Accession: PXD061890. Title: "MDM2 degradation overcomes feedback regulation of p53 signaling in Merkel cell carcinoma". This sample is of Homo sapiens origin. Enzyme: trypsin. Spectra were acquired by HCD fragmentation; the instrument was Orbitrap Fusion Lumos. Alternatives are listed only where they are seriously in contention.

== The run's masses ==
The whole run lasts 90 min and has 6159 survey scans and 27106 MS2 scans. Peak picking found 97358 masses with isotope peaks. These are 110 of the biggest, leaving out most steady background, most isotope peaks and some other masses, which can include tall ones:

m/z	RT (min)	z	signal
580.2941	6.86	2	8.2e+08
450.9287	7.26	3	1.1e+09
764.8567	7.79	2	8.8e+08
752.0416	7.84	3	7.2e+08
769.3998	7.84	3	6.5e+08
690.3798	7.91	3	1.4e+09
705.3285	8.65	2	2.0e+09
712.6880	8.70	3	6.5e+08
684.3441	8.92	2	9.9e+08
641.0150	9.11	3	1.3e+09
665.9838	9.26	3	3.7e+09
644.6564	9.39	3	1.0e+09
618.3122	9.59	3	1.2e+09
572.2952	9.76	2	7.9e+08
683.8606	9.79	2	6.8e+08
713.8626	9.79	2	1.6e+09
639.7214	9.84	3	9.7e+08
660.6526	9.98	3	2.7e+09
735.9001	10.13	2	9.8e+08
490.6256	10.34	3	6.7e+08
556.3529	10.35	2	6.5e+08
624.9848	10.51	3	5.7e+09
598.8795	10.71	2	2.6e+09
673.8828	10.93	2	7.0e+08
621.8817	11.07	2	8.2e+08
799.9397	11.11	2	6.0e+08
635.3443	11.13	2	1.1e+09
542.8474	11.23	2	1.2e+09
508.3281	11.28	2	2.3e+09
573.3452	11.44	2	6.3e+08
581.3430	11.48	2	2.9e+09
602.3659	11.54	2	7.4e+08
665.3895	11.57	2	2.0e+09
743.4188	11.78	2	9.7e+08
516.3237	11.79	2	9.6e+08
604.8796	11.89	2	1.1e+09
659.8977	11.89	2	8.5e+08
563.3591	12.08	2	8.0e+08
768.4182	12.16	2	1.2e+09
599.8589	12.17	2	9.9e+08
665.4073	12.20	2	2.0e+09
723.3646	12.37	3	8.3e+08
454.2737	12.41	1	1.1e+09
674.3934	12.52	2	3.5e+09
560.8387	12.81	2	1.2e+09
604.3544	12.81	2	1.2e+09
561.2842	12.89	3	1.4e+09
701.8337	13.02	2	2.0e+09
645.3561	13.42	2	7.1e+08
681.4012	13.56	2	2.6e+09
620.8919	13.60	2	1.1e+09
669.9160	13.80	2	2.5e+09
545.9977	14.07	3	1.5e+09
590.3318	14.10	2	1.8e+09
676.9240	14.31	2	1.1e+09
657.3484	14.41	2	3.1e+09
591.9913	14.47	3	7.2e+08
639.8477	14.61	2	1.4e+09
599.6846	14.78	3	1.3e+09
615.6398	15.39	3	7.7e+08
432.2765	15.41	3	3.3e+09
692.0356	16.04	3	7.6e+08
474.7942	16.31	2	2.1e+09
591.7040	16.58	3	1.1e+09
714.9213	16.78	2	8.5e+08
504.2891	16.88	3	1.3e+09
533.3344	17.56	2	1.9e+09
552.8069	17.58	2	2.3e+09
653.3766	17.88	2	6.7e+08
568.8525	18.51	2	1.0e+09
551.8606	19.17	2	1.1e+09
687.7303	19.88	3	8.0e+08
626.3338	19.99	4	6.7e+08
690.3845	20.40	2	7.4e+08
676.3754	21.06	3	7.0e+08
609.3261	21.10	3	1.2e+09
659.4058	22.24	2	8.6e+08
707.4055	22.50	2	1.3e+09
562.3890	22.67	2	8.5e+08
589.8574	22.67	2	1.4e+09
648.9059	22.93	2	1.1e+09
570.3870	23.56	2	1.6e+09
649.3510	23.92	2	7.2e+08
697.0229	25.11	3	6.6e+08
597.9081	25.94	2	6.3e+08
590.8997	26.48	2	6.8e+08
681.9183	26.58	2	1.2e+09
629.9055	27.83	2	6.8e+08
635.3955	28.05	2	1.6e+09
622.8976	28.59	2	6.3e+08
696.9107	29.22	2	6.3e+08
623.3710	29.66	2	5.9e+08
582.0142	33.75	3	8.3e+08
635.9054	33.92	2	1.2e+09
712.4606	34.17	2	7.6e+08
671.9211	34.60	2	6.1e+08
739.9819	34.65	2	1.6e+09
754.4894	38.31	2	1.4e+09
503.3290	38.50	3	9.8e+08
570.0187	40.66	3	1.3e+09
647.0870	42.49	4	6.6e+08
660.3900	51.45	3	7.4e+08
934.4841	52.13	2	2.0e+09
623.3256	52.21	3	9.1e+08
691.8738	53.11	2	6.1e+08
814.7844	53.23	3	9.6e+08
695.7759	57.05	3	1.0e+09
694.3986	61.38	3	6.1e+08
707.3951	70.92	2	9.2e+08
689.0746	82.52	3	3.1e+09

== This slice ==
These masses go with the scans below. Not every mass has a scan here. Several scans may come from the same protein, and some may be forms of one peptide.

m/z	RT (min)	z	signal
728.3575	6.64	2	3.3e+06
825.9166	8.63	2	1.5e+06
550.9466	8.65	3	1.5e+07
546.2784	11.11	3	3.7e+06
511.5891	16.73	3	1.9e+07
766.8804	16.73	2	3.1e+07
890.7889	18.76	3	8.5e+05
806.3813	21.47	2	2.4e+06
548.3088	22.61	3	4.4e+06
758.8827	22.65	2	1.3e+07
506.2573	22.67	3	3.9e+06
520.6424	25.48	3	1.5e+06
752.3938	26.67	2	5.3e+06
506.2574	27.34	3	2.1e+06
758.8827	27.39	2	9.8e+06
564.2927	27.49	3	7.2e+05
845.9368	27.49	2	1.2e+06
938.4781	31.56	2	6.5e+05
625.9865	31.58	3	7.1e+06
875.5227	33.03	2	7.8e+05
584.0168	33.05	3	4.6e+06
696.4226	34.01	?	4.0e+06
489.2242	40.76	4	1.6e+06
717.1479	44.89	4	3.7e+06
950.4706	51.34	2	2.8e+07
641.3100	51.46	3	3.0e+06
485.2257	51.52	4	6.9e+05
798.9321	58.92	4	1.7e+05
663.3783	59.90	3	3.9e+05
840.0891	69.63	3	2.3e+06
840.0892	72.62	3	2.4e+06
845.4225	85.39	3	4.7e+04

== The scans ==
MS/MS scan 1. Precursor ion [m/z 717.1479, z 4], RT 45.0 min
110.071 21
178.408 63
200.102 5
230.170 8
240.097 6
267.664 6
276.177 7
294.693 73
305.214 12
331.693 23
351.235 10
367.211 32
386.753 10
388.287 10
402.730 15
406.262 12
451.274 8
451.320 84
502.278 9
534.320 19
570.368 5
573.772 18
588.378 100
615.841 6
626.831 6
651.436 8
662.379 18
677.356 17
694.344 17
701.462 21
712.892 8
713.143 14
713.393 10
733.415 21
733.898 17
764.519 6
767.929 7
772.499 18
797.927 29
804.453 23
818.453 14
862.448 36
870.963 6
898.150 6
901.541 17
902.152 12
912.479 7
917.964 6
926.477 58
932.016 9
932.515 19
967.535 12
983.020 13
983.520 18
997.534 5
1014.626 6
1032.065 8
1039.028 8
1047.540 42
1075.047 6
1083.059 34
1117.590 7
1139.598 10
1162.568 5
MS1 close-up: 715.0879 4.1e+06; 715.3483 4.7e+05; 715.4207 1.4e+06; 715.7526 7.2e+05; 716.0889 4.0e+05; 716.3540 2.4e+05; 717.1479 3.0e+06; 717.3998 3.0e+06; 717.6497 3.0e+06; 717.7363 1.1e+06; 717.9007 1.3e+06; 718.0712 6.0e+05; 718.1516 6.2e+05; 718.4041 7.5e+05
Best match: [TMTpro]-TQQAAQANITLQEQIEAIHK[TMTpro] with a sodium ion in place of a proton (+21.982 Da); the site is not settled (confidence 90%)
From: Splicing factor 3A subunit 1 (SF3A1, Q15459)
Identified fragments: 110.071 [imm H], 200.102 [QA internal], 294.693 [y2^2], 305.214 [cleaved tag], 351.235 [y3^2], 386.753 [y4^2], 406.262 [b1], 451.274 [y5^2], 451.320 [y1], 534.320 [b2], 570.368 [y2-H2O], 588.378 [y2], 662.379 [b3], 701.462 [y3], 712.892 [p-NH3^4], 713.143 [p-NH3^4 iso1], 713.393 [p-NH3^4 iso2], 733.415 [b4], 767.929 [y10^2], 772.499 [y4], 804.453 [b5], 818.453 [y11^2], 901.541 [y5], 932.016 [y13^2], 932.515 [b6], 967.535 [y14^2], 1014.626 [y6], 1117.590 [b8]

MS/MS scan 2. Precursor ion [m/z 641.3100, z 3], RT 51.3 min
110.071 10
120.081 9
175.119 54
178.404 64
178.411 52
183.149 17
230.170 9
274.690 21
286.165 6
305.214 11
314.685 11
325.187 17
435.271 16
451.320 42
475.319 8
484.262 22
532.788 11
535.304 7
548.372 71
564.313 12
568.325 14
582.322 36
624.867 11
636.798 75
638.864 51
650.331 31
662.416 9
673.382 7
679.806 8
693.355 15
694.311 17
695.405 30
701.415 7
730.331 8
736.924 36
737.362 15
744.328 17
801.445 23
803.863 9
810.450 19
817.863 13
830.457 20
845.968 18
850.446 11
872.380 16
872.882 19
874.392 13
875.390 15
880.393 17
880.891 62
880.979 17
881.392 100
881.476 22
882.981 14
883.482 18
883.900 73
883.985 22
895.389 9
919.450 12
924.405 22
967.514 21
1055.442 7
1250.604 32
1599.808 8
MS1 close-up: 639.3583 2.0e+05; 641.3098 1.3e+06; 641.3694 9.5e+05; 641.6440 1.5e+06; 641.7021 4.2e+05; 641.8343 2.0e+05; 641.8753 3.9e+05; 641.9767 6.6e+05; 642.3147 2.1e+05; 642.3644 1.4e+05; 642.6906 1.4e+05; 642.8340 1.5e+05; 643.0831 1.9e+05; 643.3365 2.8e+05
Best match: [TMTpro]-TEDSLMPEEEFLR and a sodium ion in place of a proton (+21.982 Da), position not fixed by the fragments (confidence 90%)
From: Splicing factor 3A subunit 1 (SF3A1, Q15459)
Identified fragments: 120.081 [imm F], 175.119 [y1], 305.214 [cleaved tag], 435.271 [y3], 535.304 [b2], 564.313 [y4], 636.798 [y10^2], 650.331 [b3], 693.355 [y5], 694.311 [y11^2], 737.362 [b4], 850.446 [b5], 924.405 [y7-NH3], 1055.442 [y8-NH3]

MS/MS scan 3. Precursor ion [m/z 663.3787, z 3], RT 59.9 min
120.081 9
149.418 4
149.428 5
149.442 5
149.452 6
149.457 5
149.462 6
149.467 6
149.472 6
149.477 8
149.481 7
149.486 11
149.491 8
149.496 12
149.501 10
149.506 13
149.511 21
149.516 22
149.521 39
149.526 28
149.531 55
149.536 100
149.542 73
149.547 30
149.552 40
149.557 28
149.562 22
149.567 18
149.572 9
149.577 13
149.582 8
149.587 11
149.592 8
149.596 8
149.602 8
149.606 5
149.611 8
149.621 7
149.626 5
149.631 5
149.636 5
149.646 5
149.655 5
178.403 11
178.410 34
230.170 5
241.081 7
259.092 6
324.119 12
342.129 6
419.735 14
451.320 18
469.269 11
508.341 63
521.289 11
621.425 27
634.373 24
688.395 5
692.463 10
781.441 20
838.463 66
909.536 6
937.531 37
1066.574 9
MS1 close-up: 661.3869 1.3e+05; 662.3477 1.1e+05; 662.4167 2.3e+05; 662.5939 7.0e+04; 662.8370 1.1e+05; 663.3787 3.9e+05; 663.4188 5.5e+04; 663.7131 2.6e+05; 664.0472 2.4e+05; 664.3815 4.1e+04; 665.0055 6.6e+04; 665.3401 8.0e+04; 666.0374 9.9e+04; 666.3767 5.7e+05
Best match: [TMTpro]-TDIFGVEETAIGK[TMTpro] (confidence 99%)
From: Splicing factor 3A subunit 1 (SF3A1, Q15459)
Identified fragments: 120.081 [imm F], 451.320 [y1], 508.341 [y2], 521.289 [b2], 621.425 [y3], 634.373 [b3], 692.463 [y4], 781.441 [b4], 838.463 [b5], 909.536 [a6], 937.531 [b6], 1066.574 [b7]

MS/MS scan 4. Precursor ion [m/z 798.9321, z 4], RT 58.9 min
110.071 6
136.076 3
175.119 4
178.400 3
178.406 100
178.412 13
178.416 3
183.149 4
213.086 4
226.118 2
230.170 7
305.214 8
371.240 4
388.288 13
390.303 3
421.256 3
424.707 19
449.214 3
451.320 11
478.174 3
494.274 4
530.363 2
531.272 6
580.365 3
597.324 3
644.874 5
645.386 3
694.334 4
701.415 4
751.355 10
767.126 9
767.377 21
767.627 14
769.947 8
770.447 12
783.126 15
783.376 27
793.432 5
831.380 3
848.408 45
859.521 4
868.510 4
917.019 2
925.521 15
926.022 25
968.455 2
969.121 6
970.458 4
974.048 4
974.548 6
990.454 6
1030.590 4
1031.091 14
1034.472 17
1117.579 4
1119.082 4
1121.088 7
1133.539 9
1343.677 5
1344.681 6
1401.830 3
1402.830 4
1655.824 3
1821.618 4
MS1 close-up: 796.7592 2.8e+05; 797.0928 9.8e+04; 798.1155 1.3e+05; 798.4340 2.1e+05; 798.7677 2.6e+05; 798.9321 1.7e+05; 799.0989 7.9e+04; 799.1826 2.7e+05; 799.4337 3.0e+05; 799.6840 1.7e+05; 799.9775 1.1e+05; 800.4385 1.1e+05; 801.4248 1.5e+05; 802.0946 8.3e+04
Best match: [TMTpro]-KPDGTTTLGLLHPVDPIVGEPGYC[Carbamidomethyl]PVR (confidence 70%); or K[TMTpro]PDGTTTLGLLHPVDPIVGEPGYC[Carbamidomethyl]PVR (confidence 25%)
From: Bromodomain-containing protein 7 (BRD7, Q9NPI1)
Identified fragments for the leading candidate: 110.071 [imm H], 136.076 [imm Y], 175.119 [y1], 305.214 [cleaved tag], 371.240 [y3], 421.256 [GLLH internal], 424.707 [y7^2], 449.214 [HPVD internal], 478.174 [PGYC[Carbamidomethyl] internal], 494.274 [b7-H2O^2], 530.363 [b2], 531.272 [y4], 644.874 [b10^2], 645.386 [b3], 694.334 [y5], 701.415 [b11^2], 751.355 [y6], 769.947 [b12^2], 770.447 [b12^2 iso1], 831.380 [y7-NH3], 848.408 [y7], 925.521 [b15^2], 926.022 [b15^2 iso1], 974.048 [b16^2], 974.548 [b16^2 iso1], 1030.590 [b17^2], 1034.472 [y9], 1133.539 [y10], 1343.677 [y12], 1344.681 [y12 iso1], 1401.830 [b11], 1402.830 [b11 iso1]

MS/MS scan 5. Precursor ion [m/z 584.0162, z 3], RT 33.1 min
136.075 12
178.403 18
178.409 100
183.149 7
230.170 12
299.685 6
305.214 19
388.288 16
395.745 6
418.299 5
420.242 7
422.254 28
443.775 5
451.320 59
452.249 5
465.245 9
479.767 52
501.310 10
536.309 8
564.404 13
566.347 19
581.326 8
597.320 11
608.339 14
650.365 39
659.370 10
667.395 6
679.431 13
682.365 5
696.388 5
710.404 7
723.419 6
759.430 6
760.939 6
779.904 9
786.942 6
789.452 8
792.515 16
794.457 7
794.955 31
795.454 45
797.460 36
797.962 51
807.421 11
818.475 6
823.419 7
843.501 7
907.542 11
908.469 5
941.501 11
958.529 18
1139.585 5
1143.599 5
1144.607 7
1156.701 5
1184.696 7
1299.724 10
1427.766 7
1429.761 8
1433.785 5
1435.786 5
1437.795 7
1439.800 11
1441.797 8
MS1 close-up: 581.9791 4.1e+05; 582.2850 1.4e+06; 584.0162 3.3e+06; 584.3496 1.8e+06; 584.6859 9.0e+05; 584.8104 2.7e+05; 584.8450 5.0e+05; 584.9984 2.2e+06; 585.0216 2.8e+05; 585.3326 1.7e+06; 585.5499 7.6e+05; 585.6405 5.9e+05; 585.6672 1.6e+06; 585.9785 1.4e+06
Best match: [TMTpro]-GRPLDDIIDK[TMTpro] (confidence 99%)
From: Proteasome adapter and scaffold protein ECM29 (ECPAS, Q5VYK3)
Identified fragments: 299.685 [b3-NH3^2], 305.214 [cleaved tag], 422.254 [b5^2], 451.320 [y1], 479.767 [b6^2], 501.310 [b2-NH3], 536.309 [b7^2], 566.347 [y2], 608.339 [y8-NH3^2], 650.365 [b9^2], 679.431 [y3], 792.515 [y4], 843.501 [b5], 907.542 [y5], 941.501 [b6-NH3], 958.529 [b6], 1156.701 [a8], 1184.696 [b8], 1299.724 [b9]

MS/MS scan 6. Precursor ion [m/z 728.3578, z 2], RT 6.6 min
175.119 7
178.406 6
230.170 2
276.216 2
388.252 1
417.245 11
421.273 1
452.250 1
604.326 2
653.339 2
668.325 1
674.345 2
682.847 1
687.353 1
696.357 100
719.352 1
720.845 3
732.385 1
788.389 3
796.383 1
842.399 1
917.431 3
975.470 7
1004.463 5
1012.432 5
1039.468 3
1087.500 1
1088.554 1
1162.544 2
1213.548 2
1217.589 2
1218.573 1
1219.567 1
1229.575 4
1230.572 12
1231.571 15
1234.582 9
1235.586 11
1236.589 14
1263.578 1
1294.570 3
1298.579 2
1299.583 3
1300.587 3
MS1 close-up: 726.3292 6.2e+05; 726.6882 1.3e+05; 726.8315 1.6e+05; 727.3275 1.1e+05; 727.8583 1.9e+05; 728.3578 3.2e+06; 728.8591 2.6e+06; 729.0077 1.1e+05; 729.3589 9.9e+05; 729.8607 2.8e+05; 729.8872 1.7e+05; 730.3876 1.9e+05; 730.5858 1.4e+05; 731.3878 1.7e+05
Best match: [TMTpro]-M[Oxidation]SEQQDLER (confidence 90%)
From: Proteasome adapter and scaffold protein ECM29 (ECPAS, Q5VYK3)
Identified fragments: 175.119 [y1], 417.245 [y3], 452.250 [b1], 604.326 [b3-CH4SO], 668.325 [b3], 696.357 [p-CH4SO^2], 719.352 [p-H2O^2], 732.385 [b4-CH4SO], 788.389 [y6], 796.383 [b4], 917.431 [y7], 975.470 [b6-CH4SO], 1004.463 [y8], 1039.468 [b6], 1088.554 [b7-CH4SO], 1217.589 [b8-CH4SO], 1263.578 [b8-H2O]

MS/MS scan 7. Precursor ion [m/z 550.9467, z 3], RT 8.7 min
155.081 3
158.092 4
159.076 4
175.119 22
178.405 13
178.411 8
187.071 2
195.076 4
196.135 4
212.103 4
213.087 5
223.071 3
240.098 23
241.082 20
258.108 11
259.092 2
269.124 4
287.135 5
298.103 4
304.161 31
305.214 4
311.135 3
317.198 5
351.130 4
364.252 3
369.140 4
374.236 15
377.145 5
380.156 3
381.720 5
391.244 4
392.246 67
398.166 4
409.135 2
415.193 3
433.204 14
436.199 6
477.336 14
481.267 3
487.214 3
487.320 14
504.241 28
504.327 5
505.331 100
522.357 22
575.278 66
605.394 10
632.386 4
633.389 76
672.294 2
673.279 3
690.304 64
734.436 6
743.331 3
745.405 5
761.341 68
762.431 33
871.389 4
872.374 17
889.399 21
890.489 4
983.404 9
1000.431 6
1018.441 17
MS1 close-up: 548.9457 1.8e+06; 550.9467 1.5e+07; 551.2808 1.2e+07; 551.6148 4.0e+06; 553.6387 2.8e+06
Best match: [TMTpro]-SLQEQADAAEER (confidence 99%)
From: Isoform 5 of Tropomyosin alpha-1 chain (TPM1, P09493-5)
Identified fragments: 158.092 [y1-NH3], 159.076 [AD-CO internal], 175.119 [y1], 187.071 [AD internal], 240.098 [QE-H2O internal], 241.082 [EE-H2O internal], 258.108 [QE internal], 259.092 [EE internal], 287.135 [y2-NH3], 304.161 [y2], 305.214 [cleaved tag], 364.252 [a1], 392.246 [b1], 415.193 [y3-H2O], 433.204 [y3], 436.199 [y8-H2O^2], 477.336 [a2], 487.214 [y4-NH3], 487.320 [b2-H2O], 504.241 [y4], 505.331 [b2], 575.278 [y5], 605.394 [a3], 633.389 [b3], 672.294 [y6-H2O], 673.279 [y6-NH3], 690.304 [y6], 734.436 [a4], 743.331 [y7-H2O], 745.405 [b4-NH3], 761.341 [y7], 762.431 [b4], 871.389 [y8-H2O], 872.374 [y8-NH3], 889.399 [y8], 890.489 [b5], 1000.431 [y9-H2O], 1018.441 [y9]

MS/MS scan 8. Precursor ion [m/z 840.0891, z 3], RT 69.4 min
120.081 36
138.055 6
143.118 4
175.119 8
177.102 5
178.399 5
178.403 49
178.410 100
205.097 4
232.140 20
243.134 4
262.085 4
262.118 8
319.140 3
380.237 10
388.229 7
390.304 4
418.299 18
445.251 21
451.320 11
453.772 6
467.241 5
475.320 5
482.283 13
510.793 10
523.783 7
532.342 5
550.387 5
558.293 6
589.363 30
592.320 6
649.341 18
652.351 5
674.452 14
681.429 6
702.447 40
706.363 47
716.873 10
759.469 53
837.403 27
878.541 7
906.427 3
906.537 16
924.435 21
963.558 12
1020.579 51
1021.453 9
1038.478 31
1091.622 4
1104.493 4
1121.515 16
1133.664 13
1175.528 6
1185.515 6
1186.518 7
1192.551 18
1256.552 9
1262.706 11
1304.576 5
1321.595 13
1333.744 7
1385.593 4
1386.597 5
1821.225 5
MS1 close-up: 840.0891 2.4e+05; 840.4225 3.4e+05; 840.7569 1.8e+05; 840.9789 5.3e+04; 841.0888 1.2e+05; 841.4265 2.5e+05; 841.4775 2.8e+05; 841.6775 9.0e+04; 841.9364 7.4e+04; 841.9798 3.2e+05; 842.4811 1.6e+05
Best match: [TMTpro]-IGGGIGFGGLEAM[Oxidation]NSMGGFGGVGR (confidence 99%)
From: Myelin expression factor 2 (MYEF2, Q9P2K5)
Identified fragments: 120.081 [imm F], 175.119 [y1], 177.102 [GF-CO internal], 205.097 [GF internal], 232.140 [y2], 243.134 [LE internal], 262.085 [M[Oxidation]N internal], 262.118 [GFG internal], 319.140 [GFGG internal], 388.229 [y4], 390.304 [a1], 418.299 [b1], 445.251 [y5], 475.320 [b2], 532.342 [b3], 589.363 [b4], 592.320 [y6], 649.341 [y7], 674.452 [a5], 702.447 [b5], 706.363 [y8], 759.469 [b6], 837.403 [y9], 878.541 [a7], 906.427 [y10-H2O], 906.537 [b7], 924.435 [y10], 963.558 [b8], 1020.579 [b9], 1021.453 [y11-NH3], 1038.478 [y11], 1121.515 [y12-CH4SO], 1133.664 [b10], 1185.515 [y12], 1186.518 [y12 iso1], 1192.551 [y13-CH4SO], 1256.552 [y13], 1262.706 [b11], 1321.595 [y14-CH4SO], 1333.744 [b12], 1385.593 [y14], 1386.597 [y14 iso1]

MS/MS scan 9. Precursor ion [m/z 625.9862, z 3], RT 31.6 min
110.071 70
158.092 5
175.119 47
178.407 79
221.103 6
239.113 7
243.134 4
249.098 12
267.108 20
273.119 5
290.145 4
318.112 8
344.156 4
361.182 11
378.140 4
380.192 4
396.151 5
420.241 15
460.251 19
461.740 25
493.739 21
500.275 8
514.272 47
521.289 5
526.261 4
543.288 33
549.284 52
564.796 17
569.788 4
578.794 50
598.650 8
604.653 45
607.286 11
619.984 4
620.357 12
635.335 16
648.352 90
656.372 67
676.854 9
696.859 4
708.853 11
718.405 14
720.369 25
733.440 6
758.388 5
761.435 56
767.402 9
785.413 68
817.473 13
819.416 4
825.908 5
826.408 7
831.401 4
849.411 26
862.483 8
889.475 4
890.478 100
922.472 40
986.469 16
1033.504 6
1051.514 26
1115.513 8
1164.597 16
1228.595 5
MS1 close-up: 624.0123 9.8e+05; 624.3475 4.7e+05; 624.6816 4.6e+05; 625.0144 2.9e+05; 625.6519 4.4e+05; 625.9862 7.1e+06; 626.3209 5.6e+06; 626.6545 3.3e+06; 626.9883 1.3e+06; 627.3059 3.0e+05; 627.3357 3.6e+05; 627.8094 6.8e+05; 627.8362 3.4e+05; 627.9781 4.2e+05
Best match: [TMTpro]-DEVLEHELM[Oxidation]VADR (confidence 99%)
From: Microspherule protein 1 (MCRS1, Q96EZ8)
Identified fragments: 110.071 [imm H], 158.092 [y1-NH3], 175.119 [y1], 239.113 [EH-CO internal], 243.134 [LE internal], 249.098 [EH-H2O internal], 267.108 [EH internal], 273.119 [y2-NH3], 290.145 [y2], 344.156 [y3-NH3], 361.182 [y3], 378.140 [EHE-H2O internal], 380.192 [LEH internal], 396.151 [EHE internal], 420.241 [b1], 460.251 [y4], 461.740 [y8-CH4SO^2], 493.739 [y8^2], 514.272 [b6^2], 521.289 [a2], 543.288 [y5-CH4SO], 549.284 [b2], 569.788 [b7-H2O^2], 578.794 [b7^2], 604.653 [p-CH4SO^3], 607.286 [y5], 619.984 [p-H2O^3], 620.357 [a3], 635.335 [b8^2], 648.352 [b3], 656.372 [y6-CH4SO], 708.853 [b9^2], 720.369 [y6], 733.440 [a4], 758.388 [b10^2], 761.435 [b4], 785.413 [y7-CH4SO], 831.401 [y7-H2O], 849.411 [y7], 862.483 [a5], 890.478 [b5], 922.472 [y8-CH4SO], 986.469 [y8], 1051.514 [y9-CH4SO], 1115.513 [y9], 1164.597 [y10-CH4SO], 1228.595 [y10]

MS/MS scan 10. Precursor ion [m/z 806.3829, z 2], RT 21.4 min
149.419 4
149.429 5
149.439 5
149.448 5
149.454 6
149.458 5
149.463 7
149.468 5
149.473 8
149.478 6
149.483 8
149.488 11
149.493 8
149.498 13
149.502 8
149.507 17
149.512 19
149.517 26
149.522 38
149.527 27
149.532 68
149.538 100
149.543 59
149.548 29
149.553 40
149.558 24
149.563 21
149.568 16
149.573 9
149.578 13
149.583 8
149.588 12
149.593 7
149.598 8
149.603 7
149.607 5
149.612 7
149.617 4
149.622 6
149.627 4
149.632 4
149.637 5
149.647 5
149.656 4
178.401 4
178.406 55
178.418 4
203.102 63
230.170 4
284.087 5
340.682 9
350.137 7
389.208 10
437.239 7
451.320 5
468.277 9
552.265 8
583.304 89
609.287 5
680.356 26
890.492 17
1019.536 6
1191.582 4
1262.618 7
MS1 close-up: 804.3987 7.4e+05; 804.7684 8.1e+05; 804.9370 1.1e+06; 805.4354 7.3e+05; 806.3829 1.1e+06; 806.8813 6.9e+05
Best match: [TMTpro]-YDPPLEDGAM[Oxidation]PS (confidence 99%)
From: F-actin-capping protein subunit beta (CAPZB, P47756)
Identified fragments: 203.102 [y2], 350.137 [y3], 437.239 [PPLE internal], 468.277 [b1], 552.265 [PPLED internal], 583.304 [b2], 609.287 [PPLEDG internal], 680.356 [b3], 890.492 [b5], 1019.536 [b6], 1191.582 [b8], 1262.618 [b9]

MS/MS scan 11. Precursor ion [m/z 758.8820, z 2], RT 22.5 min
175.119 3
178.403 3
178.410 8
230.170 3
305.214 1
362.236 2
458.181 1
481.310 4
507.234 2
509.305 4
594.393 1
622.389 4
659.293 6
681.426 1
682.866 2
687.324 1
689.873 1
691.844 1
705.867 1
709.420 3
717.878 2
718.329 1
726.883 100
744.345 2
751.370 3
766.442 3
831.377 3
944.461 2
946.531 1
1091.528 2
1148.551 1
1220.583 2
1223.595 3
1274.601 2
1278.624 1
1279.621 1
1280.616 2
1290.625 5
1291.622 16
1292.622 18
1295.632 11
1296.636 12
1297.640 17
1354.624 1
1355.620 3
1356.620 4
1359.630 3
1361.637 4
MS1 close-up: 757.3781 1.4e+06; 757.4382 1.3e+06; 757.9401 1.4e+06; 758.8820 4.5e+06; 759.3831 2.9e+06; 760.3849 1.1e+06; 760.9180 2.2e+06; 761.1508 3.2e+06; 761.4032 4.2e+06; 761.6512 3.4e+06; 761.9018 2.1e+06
Best match: [TMTpro]-GFLSGPM[Oxidation]GSGMR (confidence 85%)
From: Myelin expression factor 2 (MYEF2, Q9P2K5)
Identified fragments: 175.119 [y1], 305.214 [cleaved tag], 362.236 [b1], 481.310 [a2], 507.234 [y5], 509.305 [b2], 594.393 [a3], 622.389 [b3], 681.426 [a4], 687.324 [y7-CH4SO], 709.420 [b4], 726.883 [p-CH4SO^2], 744.345 [y8-CH4SO], 766.442 [b5], 831.377 [y9-CH4SO], 944.461 [y10-CH4SO], 946.531 [b7-CH4SO], 1091.528 [y11-CH4SO]

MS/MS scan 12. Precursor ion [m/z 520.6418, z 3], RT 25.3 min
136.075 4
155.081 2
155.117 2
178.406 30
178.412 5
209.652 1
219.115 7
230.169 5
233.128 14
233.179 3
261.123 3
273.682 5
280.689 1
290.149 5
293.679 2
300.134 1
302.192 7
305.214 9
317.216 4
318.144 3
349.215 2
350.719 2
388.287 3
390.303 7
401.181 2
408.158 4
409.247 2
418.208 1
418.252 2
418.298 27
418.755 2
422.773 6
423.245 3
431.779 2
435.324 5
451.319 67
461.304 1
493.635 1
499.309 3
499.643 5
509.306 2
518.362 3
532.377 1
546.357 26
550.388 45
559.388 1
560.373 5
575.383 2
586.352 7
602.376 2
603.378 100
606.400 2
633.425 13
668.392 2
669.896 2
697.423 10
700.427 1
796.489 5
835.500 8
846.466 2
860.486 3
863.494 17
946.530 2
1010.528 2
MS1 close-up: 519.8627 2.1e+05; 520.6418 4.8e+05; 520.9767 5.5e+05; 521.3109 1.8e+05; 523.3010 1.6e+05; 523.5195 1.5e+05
Best match: [TMTpro]-LQGPYM[Oxidation]VK[TMTpro] (confidence 99%)
From: Elongator complex protein 3 (ELP3, Q9H9T3)
Identified fragments: 136.075 [imm Y], 155.081 [GP internal], 233.128 [PY-CO internal], 261.123 [PY internal], 305.214 [cleaved tag], 317.216 [y3-CH4SO^2], 318.144 [GPY internal], 349.215 [y3^2], 390.303 [a1], 408.158 [PYM[Oxidation] internal], 418.298 [b1], 451.319 [y1], 499.309 [p-CH4SO^3], 499.643 [p-CH4SO^3 iso1], 518.362 [a2], 532.377 [y2-H2O], 546.357 [b2], 550.388 [y2], 575.383 [a3], 586.352 [b3-NH3], 603.378 [b3], 633.425 [y3-CH4SO], 697.423 [y3], 700.427 [b4], 796.489 [y4-CH4SO], 835.500 [a5], 846.466 [b5-NH3], 860.486 [y4], 863.494 [b5], 946.530 [b6-CH4SO], 1010.528 [b6]

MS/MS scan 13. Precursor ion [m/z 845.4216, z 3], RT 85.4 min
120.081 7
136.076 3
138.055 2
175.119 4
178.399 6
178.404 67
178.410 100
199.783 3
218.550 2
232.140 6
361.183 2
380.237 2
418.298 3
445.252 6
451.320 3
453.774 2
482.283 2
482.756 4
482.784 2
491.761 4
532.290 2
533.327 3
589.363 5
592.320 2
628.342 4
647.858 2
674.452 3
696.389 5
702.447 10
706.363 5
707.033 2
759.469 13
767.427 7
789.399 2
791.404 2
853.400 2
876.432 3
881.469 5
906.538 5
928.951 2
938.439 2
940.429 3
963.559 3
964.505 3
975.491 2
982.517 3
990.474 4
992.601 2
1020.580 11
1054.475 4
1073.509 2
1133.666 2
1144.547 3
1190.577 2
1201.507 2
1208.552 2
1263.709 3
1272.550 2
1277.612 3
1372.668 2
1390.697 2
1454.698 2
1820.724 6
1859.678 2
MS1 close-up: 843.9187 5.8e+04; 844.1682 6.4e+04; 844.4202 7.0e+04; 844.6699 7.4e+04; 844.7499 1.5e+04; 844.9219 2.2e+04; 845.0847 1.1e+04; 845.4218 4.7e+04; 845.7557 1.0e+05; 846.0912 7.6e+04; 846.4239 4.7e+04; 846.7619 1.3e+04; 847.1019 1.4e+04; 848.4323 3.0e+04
Compared with scan 8, this peptide measures about 16.00 Da heavier. Recurring here: that scan's b8, b9, b10, y1, y2, y5, y6 and y8. Moved by the same mass: that scan's y9 to 853.400, y10 to 940.429, y11 to 1054.475, y12 to 1201.507, y13 to 1272.550.
Best match: [TMTpro]-IGGGIGFGGLEAM[Oxidation]NSM[Oxidation]GGFGGVGR (confidence 99%)
From: Myelin expression factor 2 (MYEF2, Q9P2K5)
Identified fragments: 120.081 [imm F], 175.119 [y1], 232.140 [y2], 418.298 [b1], 445.252 [y5], 589.363 [b4], 592.320 [y6], 674.452 [a5], 702.447 [b5], 706.363 [y8], 759.469 [b6], 789.399 [y9-CH4SO], 853.400 [y9], 876.432 [y10-CH4SO], 906.538 [b7], 940.429 [y10], 963.559 [b8], 990.474 [y11-CH4SO], 1020.580 [b9], 1054.475 [y11], 1133.666 [b10], 1201.507 [y12], 1208.552 [y13-CH4SO], 1272.550 [y13]

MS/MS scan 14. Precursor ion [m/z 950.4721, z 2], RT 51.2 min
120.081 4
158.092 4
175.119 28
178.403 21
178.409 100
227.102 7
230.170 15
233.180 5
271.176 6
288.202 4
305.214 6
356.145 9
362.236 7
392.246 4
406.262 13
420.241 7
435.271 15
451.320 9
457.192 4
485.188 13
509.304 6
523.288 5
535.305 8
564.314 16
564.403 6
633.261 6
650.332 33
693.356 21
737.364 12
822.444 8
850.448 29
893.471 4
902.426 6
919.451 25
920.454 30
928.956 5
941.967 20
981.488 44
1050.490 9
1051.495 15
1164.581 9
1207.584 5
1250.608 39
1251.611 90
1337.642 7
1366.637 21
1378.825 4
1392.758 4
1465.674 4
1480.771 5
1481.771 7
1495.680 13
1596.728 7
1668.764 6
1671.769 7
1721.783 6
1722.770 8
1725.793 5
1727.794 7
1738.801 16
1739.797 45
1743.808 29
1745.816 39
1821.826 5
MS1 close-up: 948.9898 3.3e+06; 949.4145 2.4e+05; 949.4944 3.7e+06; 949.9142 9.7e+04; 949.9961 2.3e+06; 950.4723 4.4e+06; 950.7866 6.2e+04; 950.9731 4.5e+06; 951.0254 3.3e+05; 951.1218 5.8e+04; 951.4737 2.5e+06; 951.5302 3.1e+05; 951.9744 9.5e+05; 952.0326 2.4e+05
Compared with scan 2, this peptide measures about 21.98 Da lighter. Recurring here: that scan's b2, b3, b4, b5, y1, y3, y4 and y5.
Best match: [TMTpro]-TEDSLMPEEEFLR (confidence 99%)
From: Splicing factor 3A subunit 1 (SF3A1, Q15459)
Identified fragments: 120.081 [imm F], 158.092 [y1-NH3], 175.119 [y1], 271.176 [y2-NH3], 288.202 [y2], 305.214 [cleaved tag], 356.145 [PEE internal], 406.262 [b1], 435.271 [y3], 485.188 [PEEE internal], 535.305 [b2], 564.314 [y4], 650.332 [b3], 693.356 [y5], 737.364 [b4], 850.448 [b5], 902.426 [y7-NH3], 919.451 [y7], 981.488 [b6], 1050.490 [y8], 1207.584 [b8], 1250.608 [y10], 1465.674 [b10]

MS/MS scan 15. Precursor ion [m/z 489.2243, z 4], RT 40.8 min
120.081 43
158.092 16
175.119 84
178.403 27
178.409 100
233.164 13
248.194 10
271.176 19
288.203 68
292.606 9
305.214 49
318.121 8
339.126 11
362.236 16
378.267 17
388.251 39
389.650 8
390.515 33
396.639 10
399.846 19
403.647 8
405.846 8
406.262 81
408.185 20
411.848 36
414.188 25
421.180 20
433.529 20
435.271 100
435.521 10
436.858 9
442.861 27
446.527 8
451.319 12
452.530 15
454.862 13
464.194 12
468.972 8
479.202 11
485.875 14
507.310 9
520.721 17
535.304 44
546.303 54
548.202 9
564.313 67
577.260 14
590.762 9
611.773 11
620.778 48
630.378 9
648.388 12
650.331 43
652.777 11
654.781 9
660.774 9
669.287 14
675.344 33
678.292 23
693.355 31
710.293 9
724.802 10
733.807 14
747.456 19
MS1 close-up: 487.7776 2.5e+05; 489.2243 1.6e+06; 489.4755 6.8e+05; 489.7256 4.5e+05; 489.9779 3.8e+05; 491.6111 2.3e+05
Relative to scan 14, this peptide measures about 53.94 Da heavier. Recurring here: that scan's b1, b2, b3, y1, y2, y3, y4 and y5.
Best match: [TMTpro]-TEDSLM[Oxidation]PEEEFLR plus a calcium ion in place of two protons (+37.947 Da), site not determined (confidence 90%)
From: Splicing factor 3A subunit 1 (SF3A1, Q15459)
Identified fragments: 120.081 [imm F], 158.092 [y1-NH3], 175.119 [y1], 271.176 [y2-NH3], 288.203 [y2], 305.214 [cleaved tag], 378.267 [a1], 406.262 [b1], 435.271 [y3], 479.202 [y7^2], 507.310 [a2], 535.304 [b2], 546.303 [y4-H2O], 564.313 [y4], 620.778 [y10-CH4SO^2], 650.331 [b3], 652.777 [y10^2], 675.344 [y5-H2O], 678.292 [y11-CH4SO^2], 693.355 [y5], 710.293 [y11^2]

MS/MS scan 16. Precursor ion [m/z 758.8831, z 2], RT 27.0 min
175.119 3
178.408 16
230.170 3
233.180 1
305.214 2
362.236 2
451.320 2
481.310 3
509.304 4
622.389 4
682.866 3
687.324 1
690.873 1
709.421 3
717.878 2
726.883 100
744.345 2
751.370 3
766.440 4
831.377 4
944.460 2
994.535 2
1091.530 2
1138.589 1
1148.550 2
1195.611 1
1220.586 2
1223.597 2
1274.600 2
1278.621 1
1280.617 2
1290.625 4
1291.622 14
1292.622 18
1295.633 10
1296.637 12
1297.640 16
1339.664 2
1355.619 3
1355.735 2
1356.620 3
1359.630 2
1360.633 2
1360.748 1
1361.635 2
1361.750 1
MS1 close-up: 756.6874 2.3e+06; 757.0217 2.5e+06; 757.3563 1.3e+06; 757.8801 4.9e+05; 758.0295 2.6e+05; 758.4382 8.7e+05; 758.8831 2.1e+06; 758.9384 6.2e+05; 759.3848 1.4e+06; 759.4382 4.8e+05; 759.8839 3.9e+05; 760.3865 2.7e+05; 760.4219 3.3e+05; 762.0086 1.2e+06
The same precursor as scan 11, but 5 min later. A modification may sit on another residue here, which would move the fragments between the two sites. Shared peaks include scan 11's b1, b2, b3, b4, b5 and y1.
Best match: [TMTpro]-GFLSGPMGSGM[Oxidation]R (confidence 90%)
From: Myelin expression factor 2 (MYEF2, Q9P2K5)
Identified fragments: 175.119 [y1], 305.214 [cleaved tag], 362.236 [b1], 481.310 [a2], 509.304 [b2], 622.389 [b3], 687.324 [y7-CH4SO], 709.421 [b4], 726.883 [p-CH4SO^2], 744.345 [y8-CH4SO], 766.440 [b5], 831.377 [y9-CH4SO], 944.460 [y10-CH4SO], 994.535 [b7], 1091.530 [y11-CH4SO], 1138.589 [b9], 1195.611 [b10]

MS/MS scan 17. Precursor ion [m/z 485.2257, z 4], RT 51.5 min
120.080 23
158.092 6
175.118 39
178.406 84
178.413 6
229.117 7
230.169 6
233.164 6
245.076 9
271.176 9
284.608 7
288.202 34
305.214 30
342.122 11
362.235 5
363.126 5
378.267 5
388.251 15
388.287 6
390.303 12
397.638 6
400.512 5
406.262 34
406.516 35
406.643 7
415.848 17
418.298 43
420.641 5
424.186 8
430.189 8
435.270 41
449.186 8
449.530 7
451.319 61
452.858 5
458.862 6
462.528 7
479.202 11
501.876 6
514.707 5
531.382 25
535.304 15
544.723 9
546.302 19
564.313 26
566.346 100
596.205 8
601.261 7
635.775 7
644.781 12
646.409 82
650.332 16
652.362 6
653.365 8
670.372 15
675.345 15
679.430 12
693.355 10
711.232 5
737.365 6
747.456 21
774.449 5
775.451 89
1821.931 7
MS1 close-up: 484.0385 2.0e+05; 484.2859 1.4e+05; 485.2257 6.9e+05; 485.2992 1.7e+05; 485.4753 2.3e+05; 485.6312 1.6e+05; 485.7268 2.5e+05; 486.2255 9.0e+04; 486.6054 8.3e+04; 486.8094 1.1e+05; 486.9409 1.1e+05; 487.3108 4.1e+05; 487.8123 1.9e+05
Compared with scan 15, the neutral mass is about 15.99 Da lighter. Shared peaks include that scan's b2, b3, y1, y2, y3, y4, y5 and y7^2. Moved by the same mass, divided by the ion's charge: scan 15's y10^2 to 644.781.
Best match: [TMTpro]-TEDSLMPEEEFLR with a calcium ion in place of two protons (+37.947 Da) (unlocalised) (confidence 90%)
From: Splicing factor 3A subunit 1 (SF3A1, Q15459)
Identified fragments: 120.080 [imm F], 158.092 [y1-NH3], 175.118 [y1], 271.176 [y2-NH3], 288.202 [y2], 305.214 [cleaved tag], 378.267 [a1], 406.262 [b1], 435.270 [y3], 479.202 [y7^2], 535.304 [b2], 544.723 [y8^2], 546.302 [y4-H2O], 564.313 [y4], 601.261 [y9^2], 635.775 [y10-H2O^2], 644.781 [y10^2], 650.332 [b3], 675.345 [y5-H2O], 693.355 [y5], 737.365 [b4]

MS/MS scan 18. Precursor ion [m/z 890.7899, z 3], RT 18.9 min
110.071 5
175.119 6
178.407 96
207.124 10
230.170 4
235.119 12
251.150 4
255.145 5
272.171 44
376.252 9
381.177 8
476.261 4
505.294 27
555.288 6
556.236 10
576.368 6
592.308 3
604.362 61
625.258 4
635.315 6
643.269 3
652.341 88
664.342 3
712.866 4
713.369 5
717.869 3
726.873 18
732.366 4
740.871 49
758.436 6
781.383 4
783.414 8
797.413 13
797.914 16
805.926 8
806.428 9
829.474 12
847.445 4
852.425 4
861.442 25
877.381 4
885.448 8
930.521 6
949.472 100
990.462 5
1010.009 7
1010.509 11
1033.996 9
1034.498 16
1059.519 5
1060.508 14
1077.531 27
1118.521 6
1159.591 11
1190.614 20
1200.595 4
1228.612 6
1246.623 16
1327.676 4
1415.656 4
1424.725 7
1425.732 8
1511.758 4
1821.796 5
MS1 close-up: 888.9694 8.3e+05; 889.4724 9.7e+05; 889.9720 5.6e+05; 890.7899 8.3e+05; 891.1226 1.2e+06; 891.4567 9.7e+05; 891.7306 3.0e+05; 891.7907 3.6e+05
Best match: [TMTpro]-AEVPGATGGDSPHLQPAEPPGEPR (confidence 99%)
From: Myelin expression factor 2 (MYEF2, Q9P2K5)
Identified fragments: 110.071 [imm H], 175.119 [y1], 207.124 [PH-CO internal], 235.119 [PH internal], 251.150 [HL internal], 255.145 [y2-NH3], 272.171 [y2], 376.252 [b1], 381.177 [EPPG internal], 476.261 [PHLQ internal], 505.294 [b2], 555.288 [y5], 576.368 [a3], 604.362 [b3], 635.315 [y6-NH3], 652.341 [y6], 664.342 [y12^2], 712.866 [y13^2], 713.369 [y13^2 iso1], 740.871 [b13^2], 758.436 [b5], 781.383 [y7], 797.413 [b14^2], 797.914 [b14^2 iso1], 829.474 [b6], 852.425 [y8], 861.442 [b15^2], 930.521 [b7], 949.472 [y9], 1010.009 [b18^2], 1010.509 [b18^2 iso1], 1033.996 [y21^2], 1034.498 [y21^2 iso1], 1059.519 [y10-H2O], 1060.508 [y10-NH3], 1077.531 [y10], 1159.591 [b10], 1190.614 [y11], 1228.612 [b11-H2O], 1246.623 [b11], 1327.676 [y12], 1424.725 [y13], 1425.732 [y13 iso1], 1511.758 [y14]

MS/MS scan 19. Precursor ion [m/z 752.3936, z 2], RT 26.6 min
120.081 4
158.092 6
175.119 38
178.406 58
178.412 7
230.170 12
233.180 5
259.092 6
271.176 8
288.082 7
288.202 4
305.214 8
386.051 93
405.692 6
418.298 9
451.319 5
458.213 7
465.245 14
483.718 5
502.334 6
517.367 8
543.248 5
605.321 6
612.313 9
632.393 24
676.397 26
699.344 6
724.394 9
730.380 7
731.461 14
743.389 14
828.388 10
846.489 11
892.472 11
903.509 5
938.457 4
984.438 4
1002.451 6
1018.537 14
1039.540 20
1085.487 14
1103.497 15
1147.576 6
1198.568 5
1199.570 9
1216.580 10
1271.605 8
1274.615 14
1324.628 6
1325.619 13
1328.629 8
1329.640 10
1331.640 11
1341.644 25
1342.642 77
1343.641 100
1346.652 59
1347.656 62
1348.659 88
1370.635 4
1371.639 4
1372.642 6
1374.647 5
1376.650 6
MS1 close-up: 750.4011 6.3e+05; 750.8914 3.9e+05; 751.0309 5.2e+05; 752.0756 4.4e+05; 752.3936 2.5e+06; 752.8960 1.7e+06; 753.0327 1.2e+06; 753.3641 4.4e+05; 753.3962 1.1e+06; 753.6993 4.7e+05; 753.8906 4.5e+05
Best match: [TMTpro]-C[Carbamidomethyl]FSESSTLLR (confidence 99%)
From: Zinc finger protein 672 (ZNF672, Q499Z4)
Identified fragments: 120.081 [imm F], 158.092 [y1-NH3], 175.119 [y1], 271.176 [y2-NH3], 288.202 [y2], 305.214 [cleaved tag], 465.245 [b1], 502.334 [y4], 612.313 [b2], 676.397 [y6], 699.344 [b3], 743.389 [p-H2O^2], 828.388 [b4], 892.472 [y8], 984.438 [b6-H2O], 1002.451 [b6], 1039.540 [y9], 1085.487 [b7-H2O], 1103.497 [b7], 1198.568 [b8-H2O], 1216.580 [b8]

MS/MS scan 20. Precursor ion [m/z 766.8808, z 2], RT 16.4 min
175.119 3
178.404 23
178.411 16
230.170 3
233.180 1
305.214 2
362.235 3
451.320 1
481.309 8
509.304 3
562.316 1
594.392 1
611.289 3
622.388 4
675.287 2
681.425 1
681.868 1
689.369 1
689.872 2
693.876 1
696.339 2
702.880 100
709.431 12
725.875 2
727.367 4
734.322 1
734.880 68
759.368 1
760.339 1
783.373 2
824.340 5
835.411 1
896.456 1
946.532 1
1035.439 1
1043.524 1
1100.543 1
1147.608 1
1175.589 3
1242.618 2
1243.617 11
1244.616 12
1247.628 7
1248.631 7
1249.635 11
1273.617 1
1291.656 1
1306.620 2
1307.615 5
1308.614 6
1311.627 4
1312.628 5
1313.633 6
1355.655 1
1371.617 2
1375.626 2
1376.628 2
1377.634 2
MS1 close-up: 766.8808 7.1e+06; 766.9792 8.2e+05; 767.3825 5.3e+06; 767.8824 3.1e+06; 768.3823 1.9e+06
Against scan 16, the neutral mass is about 16.00 Da heavier. Recurring here: that scan's b1, b2, b3 and y1.
Best match: [TMTpro]-GFLSGPM[Oxidation]GSGM[Oxidation]R (confidence 90%)
From: Myelin expression factor 2 (MYEF2, Q9P2K5)
Identified fragments: 175.119 [y1], 305.214 [cleaved tag], 362.235 [b1], 481.309 [a2], 509.304 [b2], 594.392 [a3], 622.388 [b3], 734.880 [p-CH4SO^2], 760.339 [y8-CH4SO], 824.340 [y8], 946.532 [b7-CH4SO], 1147.608 [b10-CH4SO]

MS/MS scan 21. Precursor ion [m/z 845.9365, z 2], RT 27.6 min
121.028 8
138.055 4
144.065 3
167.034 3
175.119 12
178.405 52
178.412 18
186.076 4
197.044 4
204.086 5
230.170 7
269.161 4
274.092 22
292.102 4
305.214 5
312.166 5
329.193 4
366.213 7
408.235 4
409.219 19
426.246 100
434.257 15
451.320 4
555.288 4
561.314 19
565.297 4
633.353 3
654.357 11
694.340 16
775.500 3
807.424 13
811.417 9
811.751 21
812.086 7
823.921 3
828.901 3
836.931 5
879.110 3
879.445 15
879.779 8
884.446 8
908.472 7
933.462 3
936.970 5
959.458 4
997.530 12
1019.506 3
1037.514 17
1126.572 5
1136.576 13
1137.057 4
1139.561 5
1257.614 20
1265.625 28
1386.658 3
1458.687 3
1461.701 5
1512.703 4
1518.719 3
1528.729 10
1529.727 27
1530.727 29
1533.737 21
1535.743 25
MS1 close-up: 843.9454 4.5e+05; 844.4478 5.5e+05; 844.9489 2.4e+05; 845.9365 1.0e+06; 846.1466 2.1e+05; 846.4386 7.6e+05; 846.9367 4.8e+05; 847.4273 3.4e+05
Best match: [TMTpro]-EMEITEVEPPGR (confidence 99%)
From: Bromodomain-containing protein 7 (BRD7, Q9NPI1)
Identified fragments: 175.119 [y1], 305.214 [cleaved tag], 312.166 [y3-NH3], 329.193 [y3], 408.235 [y4-H2O], 409.219 [y4-NH3], 426.246 [y4], 434.257 [b1], 555.288 [y5], 565.297 [b2], 654.357 [y6], 694.340 [b3], 807.424 [b4], 836.931 [p-H2O^2], 884.446 [y8], 908.472 [b5], 997.530 [y9], 1019.506 [b6-H2O], 1037.514 [b6], 1126.572 [y10], 1136.576 [b7], 1257.614 [y11], 1265.625 [b8]

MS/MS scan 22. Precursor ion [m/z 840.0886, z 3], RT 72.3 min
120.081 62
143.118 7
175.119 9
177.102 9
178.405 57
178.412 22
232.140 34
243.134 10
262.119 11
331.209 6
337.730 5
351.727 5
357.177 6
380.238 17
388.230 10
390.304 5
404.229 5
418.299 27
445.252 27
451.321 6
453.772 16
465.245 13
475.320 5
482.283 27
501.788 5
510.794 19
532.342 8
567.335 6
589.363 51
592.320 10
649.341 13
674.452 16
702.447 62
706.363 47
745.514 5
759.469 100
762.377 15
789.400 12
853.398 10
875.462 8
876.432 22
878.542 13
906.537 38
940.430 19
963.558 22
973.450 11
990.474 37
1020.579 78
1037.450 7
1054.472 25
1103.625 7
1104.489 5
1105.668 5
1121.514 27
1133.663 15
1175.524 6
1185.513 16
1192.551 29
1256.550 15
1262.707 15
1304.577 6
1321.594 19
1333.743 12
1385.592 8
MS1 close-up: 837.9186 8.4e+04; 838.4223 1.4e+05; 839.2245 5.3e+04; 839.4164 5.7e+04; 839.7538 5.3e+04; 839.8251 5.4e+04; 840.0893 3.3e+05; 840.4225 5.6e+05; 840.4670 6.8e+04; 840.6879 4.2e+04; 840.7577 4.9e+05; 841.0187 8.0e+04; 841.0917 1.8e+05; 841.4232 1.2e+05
The same precursor as scan 8, but 3 min later. A modification may sit on another residue here, which would move the fragments between the two sites. Recurring here: scan 8's y4, y5, y6, y7, y8, y12, y13 and y14.
Best match: [TMTpro]-IGGGIGFGGLEAMNSM[Oxidation]GGFGGVGR (confidence 99%)
From: Myelin expression factor 2 (MYEF2, Q9P2K5)
Identified fragments: 120.081 [imm F], 175.119 [y1], 232.140 [y2], 243.134 [LE internal], 262.119 [GFG internal], 331.209 [y3], 357.177 [GGLE internal], 388.230 [y4], 390.304 [a1], 418.299 [b1], 445.252 [y5], 475.320 [b2], 532.342 [b3], 589.363 [b4], 592.320 [y6], 649.341 [y7], 674.452 [a5], 702.447 [b5], 706.363 [y8], 759.469 [b6], 789.400 [y9-CH4SO], 853.398 [y9], 876.432 [y10-CH4SO], 878.542 [a7], 906.537 [b7], 940.430 [y10], 963.558 [b8], 990.474 [y11-CH4SO], 1020.579 [b9], 1037.450 [y11-NH3], 1054.472 [y11], 1105.668 [a10], 1121.514 [y12-CH4SO], 1133.663 [b10], 1185.513 [y12], 1192.551 [y13-CH4SO], 1256.550 [y13], 1262.707 [b11], 1321.594 [y14-CH4SO], 1333.743 [b12], 1385.592 [y14]

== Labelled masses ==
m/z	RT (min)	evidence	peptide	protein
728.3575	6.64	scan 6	[TMTpro]-M[Oxidation]SEQQDLER	ECPAS
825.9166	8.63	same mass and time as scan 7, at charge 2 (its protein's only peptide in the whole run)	[TMTpro]-SLQEQADAAEER	TPM1 (rests on one peptide)
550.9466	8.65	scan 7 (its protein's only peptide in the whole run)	[TMTpro]-SLQEQADAAEER	TPM1 (rests on one peptide)
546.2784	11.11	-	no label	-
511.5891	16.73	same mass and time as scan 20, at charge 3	[TMTpro]-GFLSGPM[Oxidation]GSGM[Oxidation]R	MYEF2
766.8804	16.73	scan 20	[TMTpro]-GFLSGPM[Oxidation]GSGM[Oxidation]R	MYEF2
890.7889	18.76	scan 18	[TMTpro]-AEVPGATGGDSPHLQPAEPPGEPR	MYEF2
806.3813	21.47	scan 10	[TMTpro]-YDPPLEDGAM[Oxidation]PS	CAPZB
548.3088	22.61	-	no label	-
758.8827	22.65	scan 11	[TMTpro]-GFLSGPM[Oxidation]GSGMR	MYEF2
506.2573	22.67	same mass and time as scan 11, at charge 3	[TMTpro]-GFLSGPM[Oxidation]GSGMR	MYEF2
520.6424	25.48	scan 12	[TMTpro]-LQGPYM[Oxidation]VK[TMTpro]	ELP3
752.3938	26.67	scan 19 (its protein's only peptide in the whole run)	[TMTpro]-C[Carbamidomethyl]FSESSTLLR	ZNF672 (rests on one peptide)
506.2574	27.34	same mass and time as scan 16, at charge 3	[TMTpro]-GFLSGPMGSGM[Oxidation]R	MYEF2
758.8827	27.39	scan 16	[TMTpro]-GFLSGPMGSGM[Oxidation]R	MYEF2
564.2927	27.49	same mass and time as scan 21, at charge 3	[TMTpro]-EMEITEVEPPGR	BRD7
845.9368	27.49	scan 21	[TMTpro]-EMEITEVEPPGR	BRD7
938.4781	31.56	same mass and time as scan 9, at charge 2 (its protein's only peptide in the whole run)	[TMTpro]-DEVLEHELM[Oxidation]VADR	MCRS1 (rests on one peptide)
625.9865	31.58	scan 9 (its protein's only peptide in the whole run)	[TMTpro]-DEVLEHELM[Oxidation]VADR	MCRS1 (rests on one peptide)
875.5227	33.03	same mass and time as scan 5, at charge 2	[TMTpro]-GRPLDDIIDK[TMTpro]	ECPAS
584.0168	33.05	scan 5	[TMTpro]-GRPLDDIIDK[TMTpro]	ECPAS
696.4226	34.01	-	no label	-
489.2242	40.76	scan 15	[TMTpro]-TEDSLM[Oxidation]PEEEFLR and a calcium ion in place of two protons (+37.947 Da), position not fixed by the fragments	SF3A1
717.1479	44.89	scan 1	[TMTpro]-TQQAAQANITLQEQIEAIHK[TMTpro] + a sodium ion in place of a proton (+21.982 Da) (site open)	SF3A1
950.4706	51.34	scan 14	[TMTpro]-TEDSLMPEEEFLR	SF3A1
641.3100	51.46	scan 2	[TMTpro]-TEDSLMPEEEFLR with a sodium ion in place of a proton (+21.982 Da) (unlocalised)	SF3A1
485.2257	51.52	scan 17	[TMTpro]-TEDSLMPEEEFLR, carrying a calcium ion in place of two protons (+37.947 Da) at an undetermined site	SF3A1
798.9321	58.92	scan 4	[TMTpro]-KPDGTTTLGLLHPVDPIVGEPGYC[Carbamidomethyl]PVR (site uncertain)	BRD7
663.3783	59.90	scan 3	[TMTpro]-TDIFGVEETAIGK[TMTpro]	SF3A1
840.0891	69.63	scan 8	[TMTpro]-IGGGIGFGGLEAM[Oxidation]NSMGGFGGVGR	MYEF2
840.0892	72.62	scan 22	[TMTpro]-IGGGIGFGGLEAMNSM[Oxidation]GGFGGVGR	MYEF2
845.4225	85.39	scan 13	[TMTpro]-IGGGIGFGGLEAM[Oxidation]NSM[Oxidation]GGFGGVGR	MYEF2

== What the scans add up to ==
- Scans 1, 2, 3, 14, 15 and 17: 3 peptides of Splicing factor 3A subunit 1 (SF3A1, Q15459). These scans cover residues 474-486, 512-531 and 687-699 of its 793 residues.
- Scans 4 and 21: 2 peptides of Bromodomain-containing protein 7 (BRD7, Q9NPI1). These scans cover residues 344-370 and 498-509 of its 651 residues.
- Scans 5 and 6: 2 peptides of Proteasome adapter and scaffold protein ECM29 (ECPAS, Q5VYK3). These scans cover residues 771-779 and 1192-1201 of its 1845 residues.
- Scans 8, 11, 13, 16, 18, 20 and 22: 3 peptides of Myelin expression factor 2 (MYEF2, Q9P2K5). These scans cover residues 7-30, 377-400 and 504-515 of its 600 residues.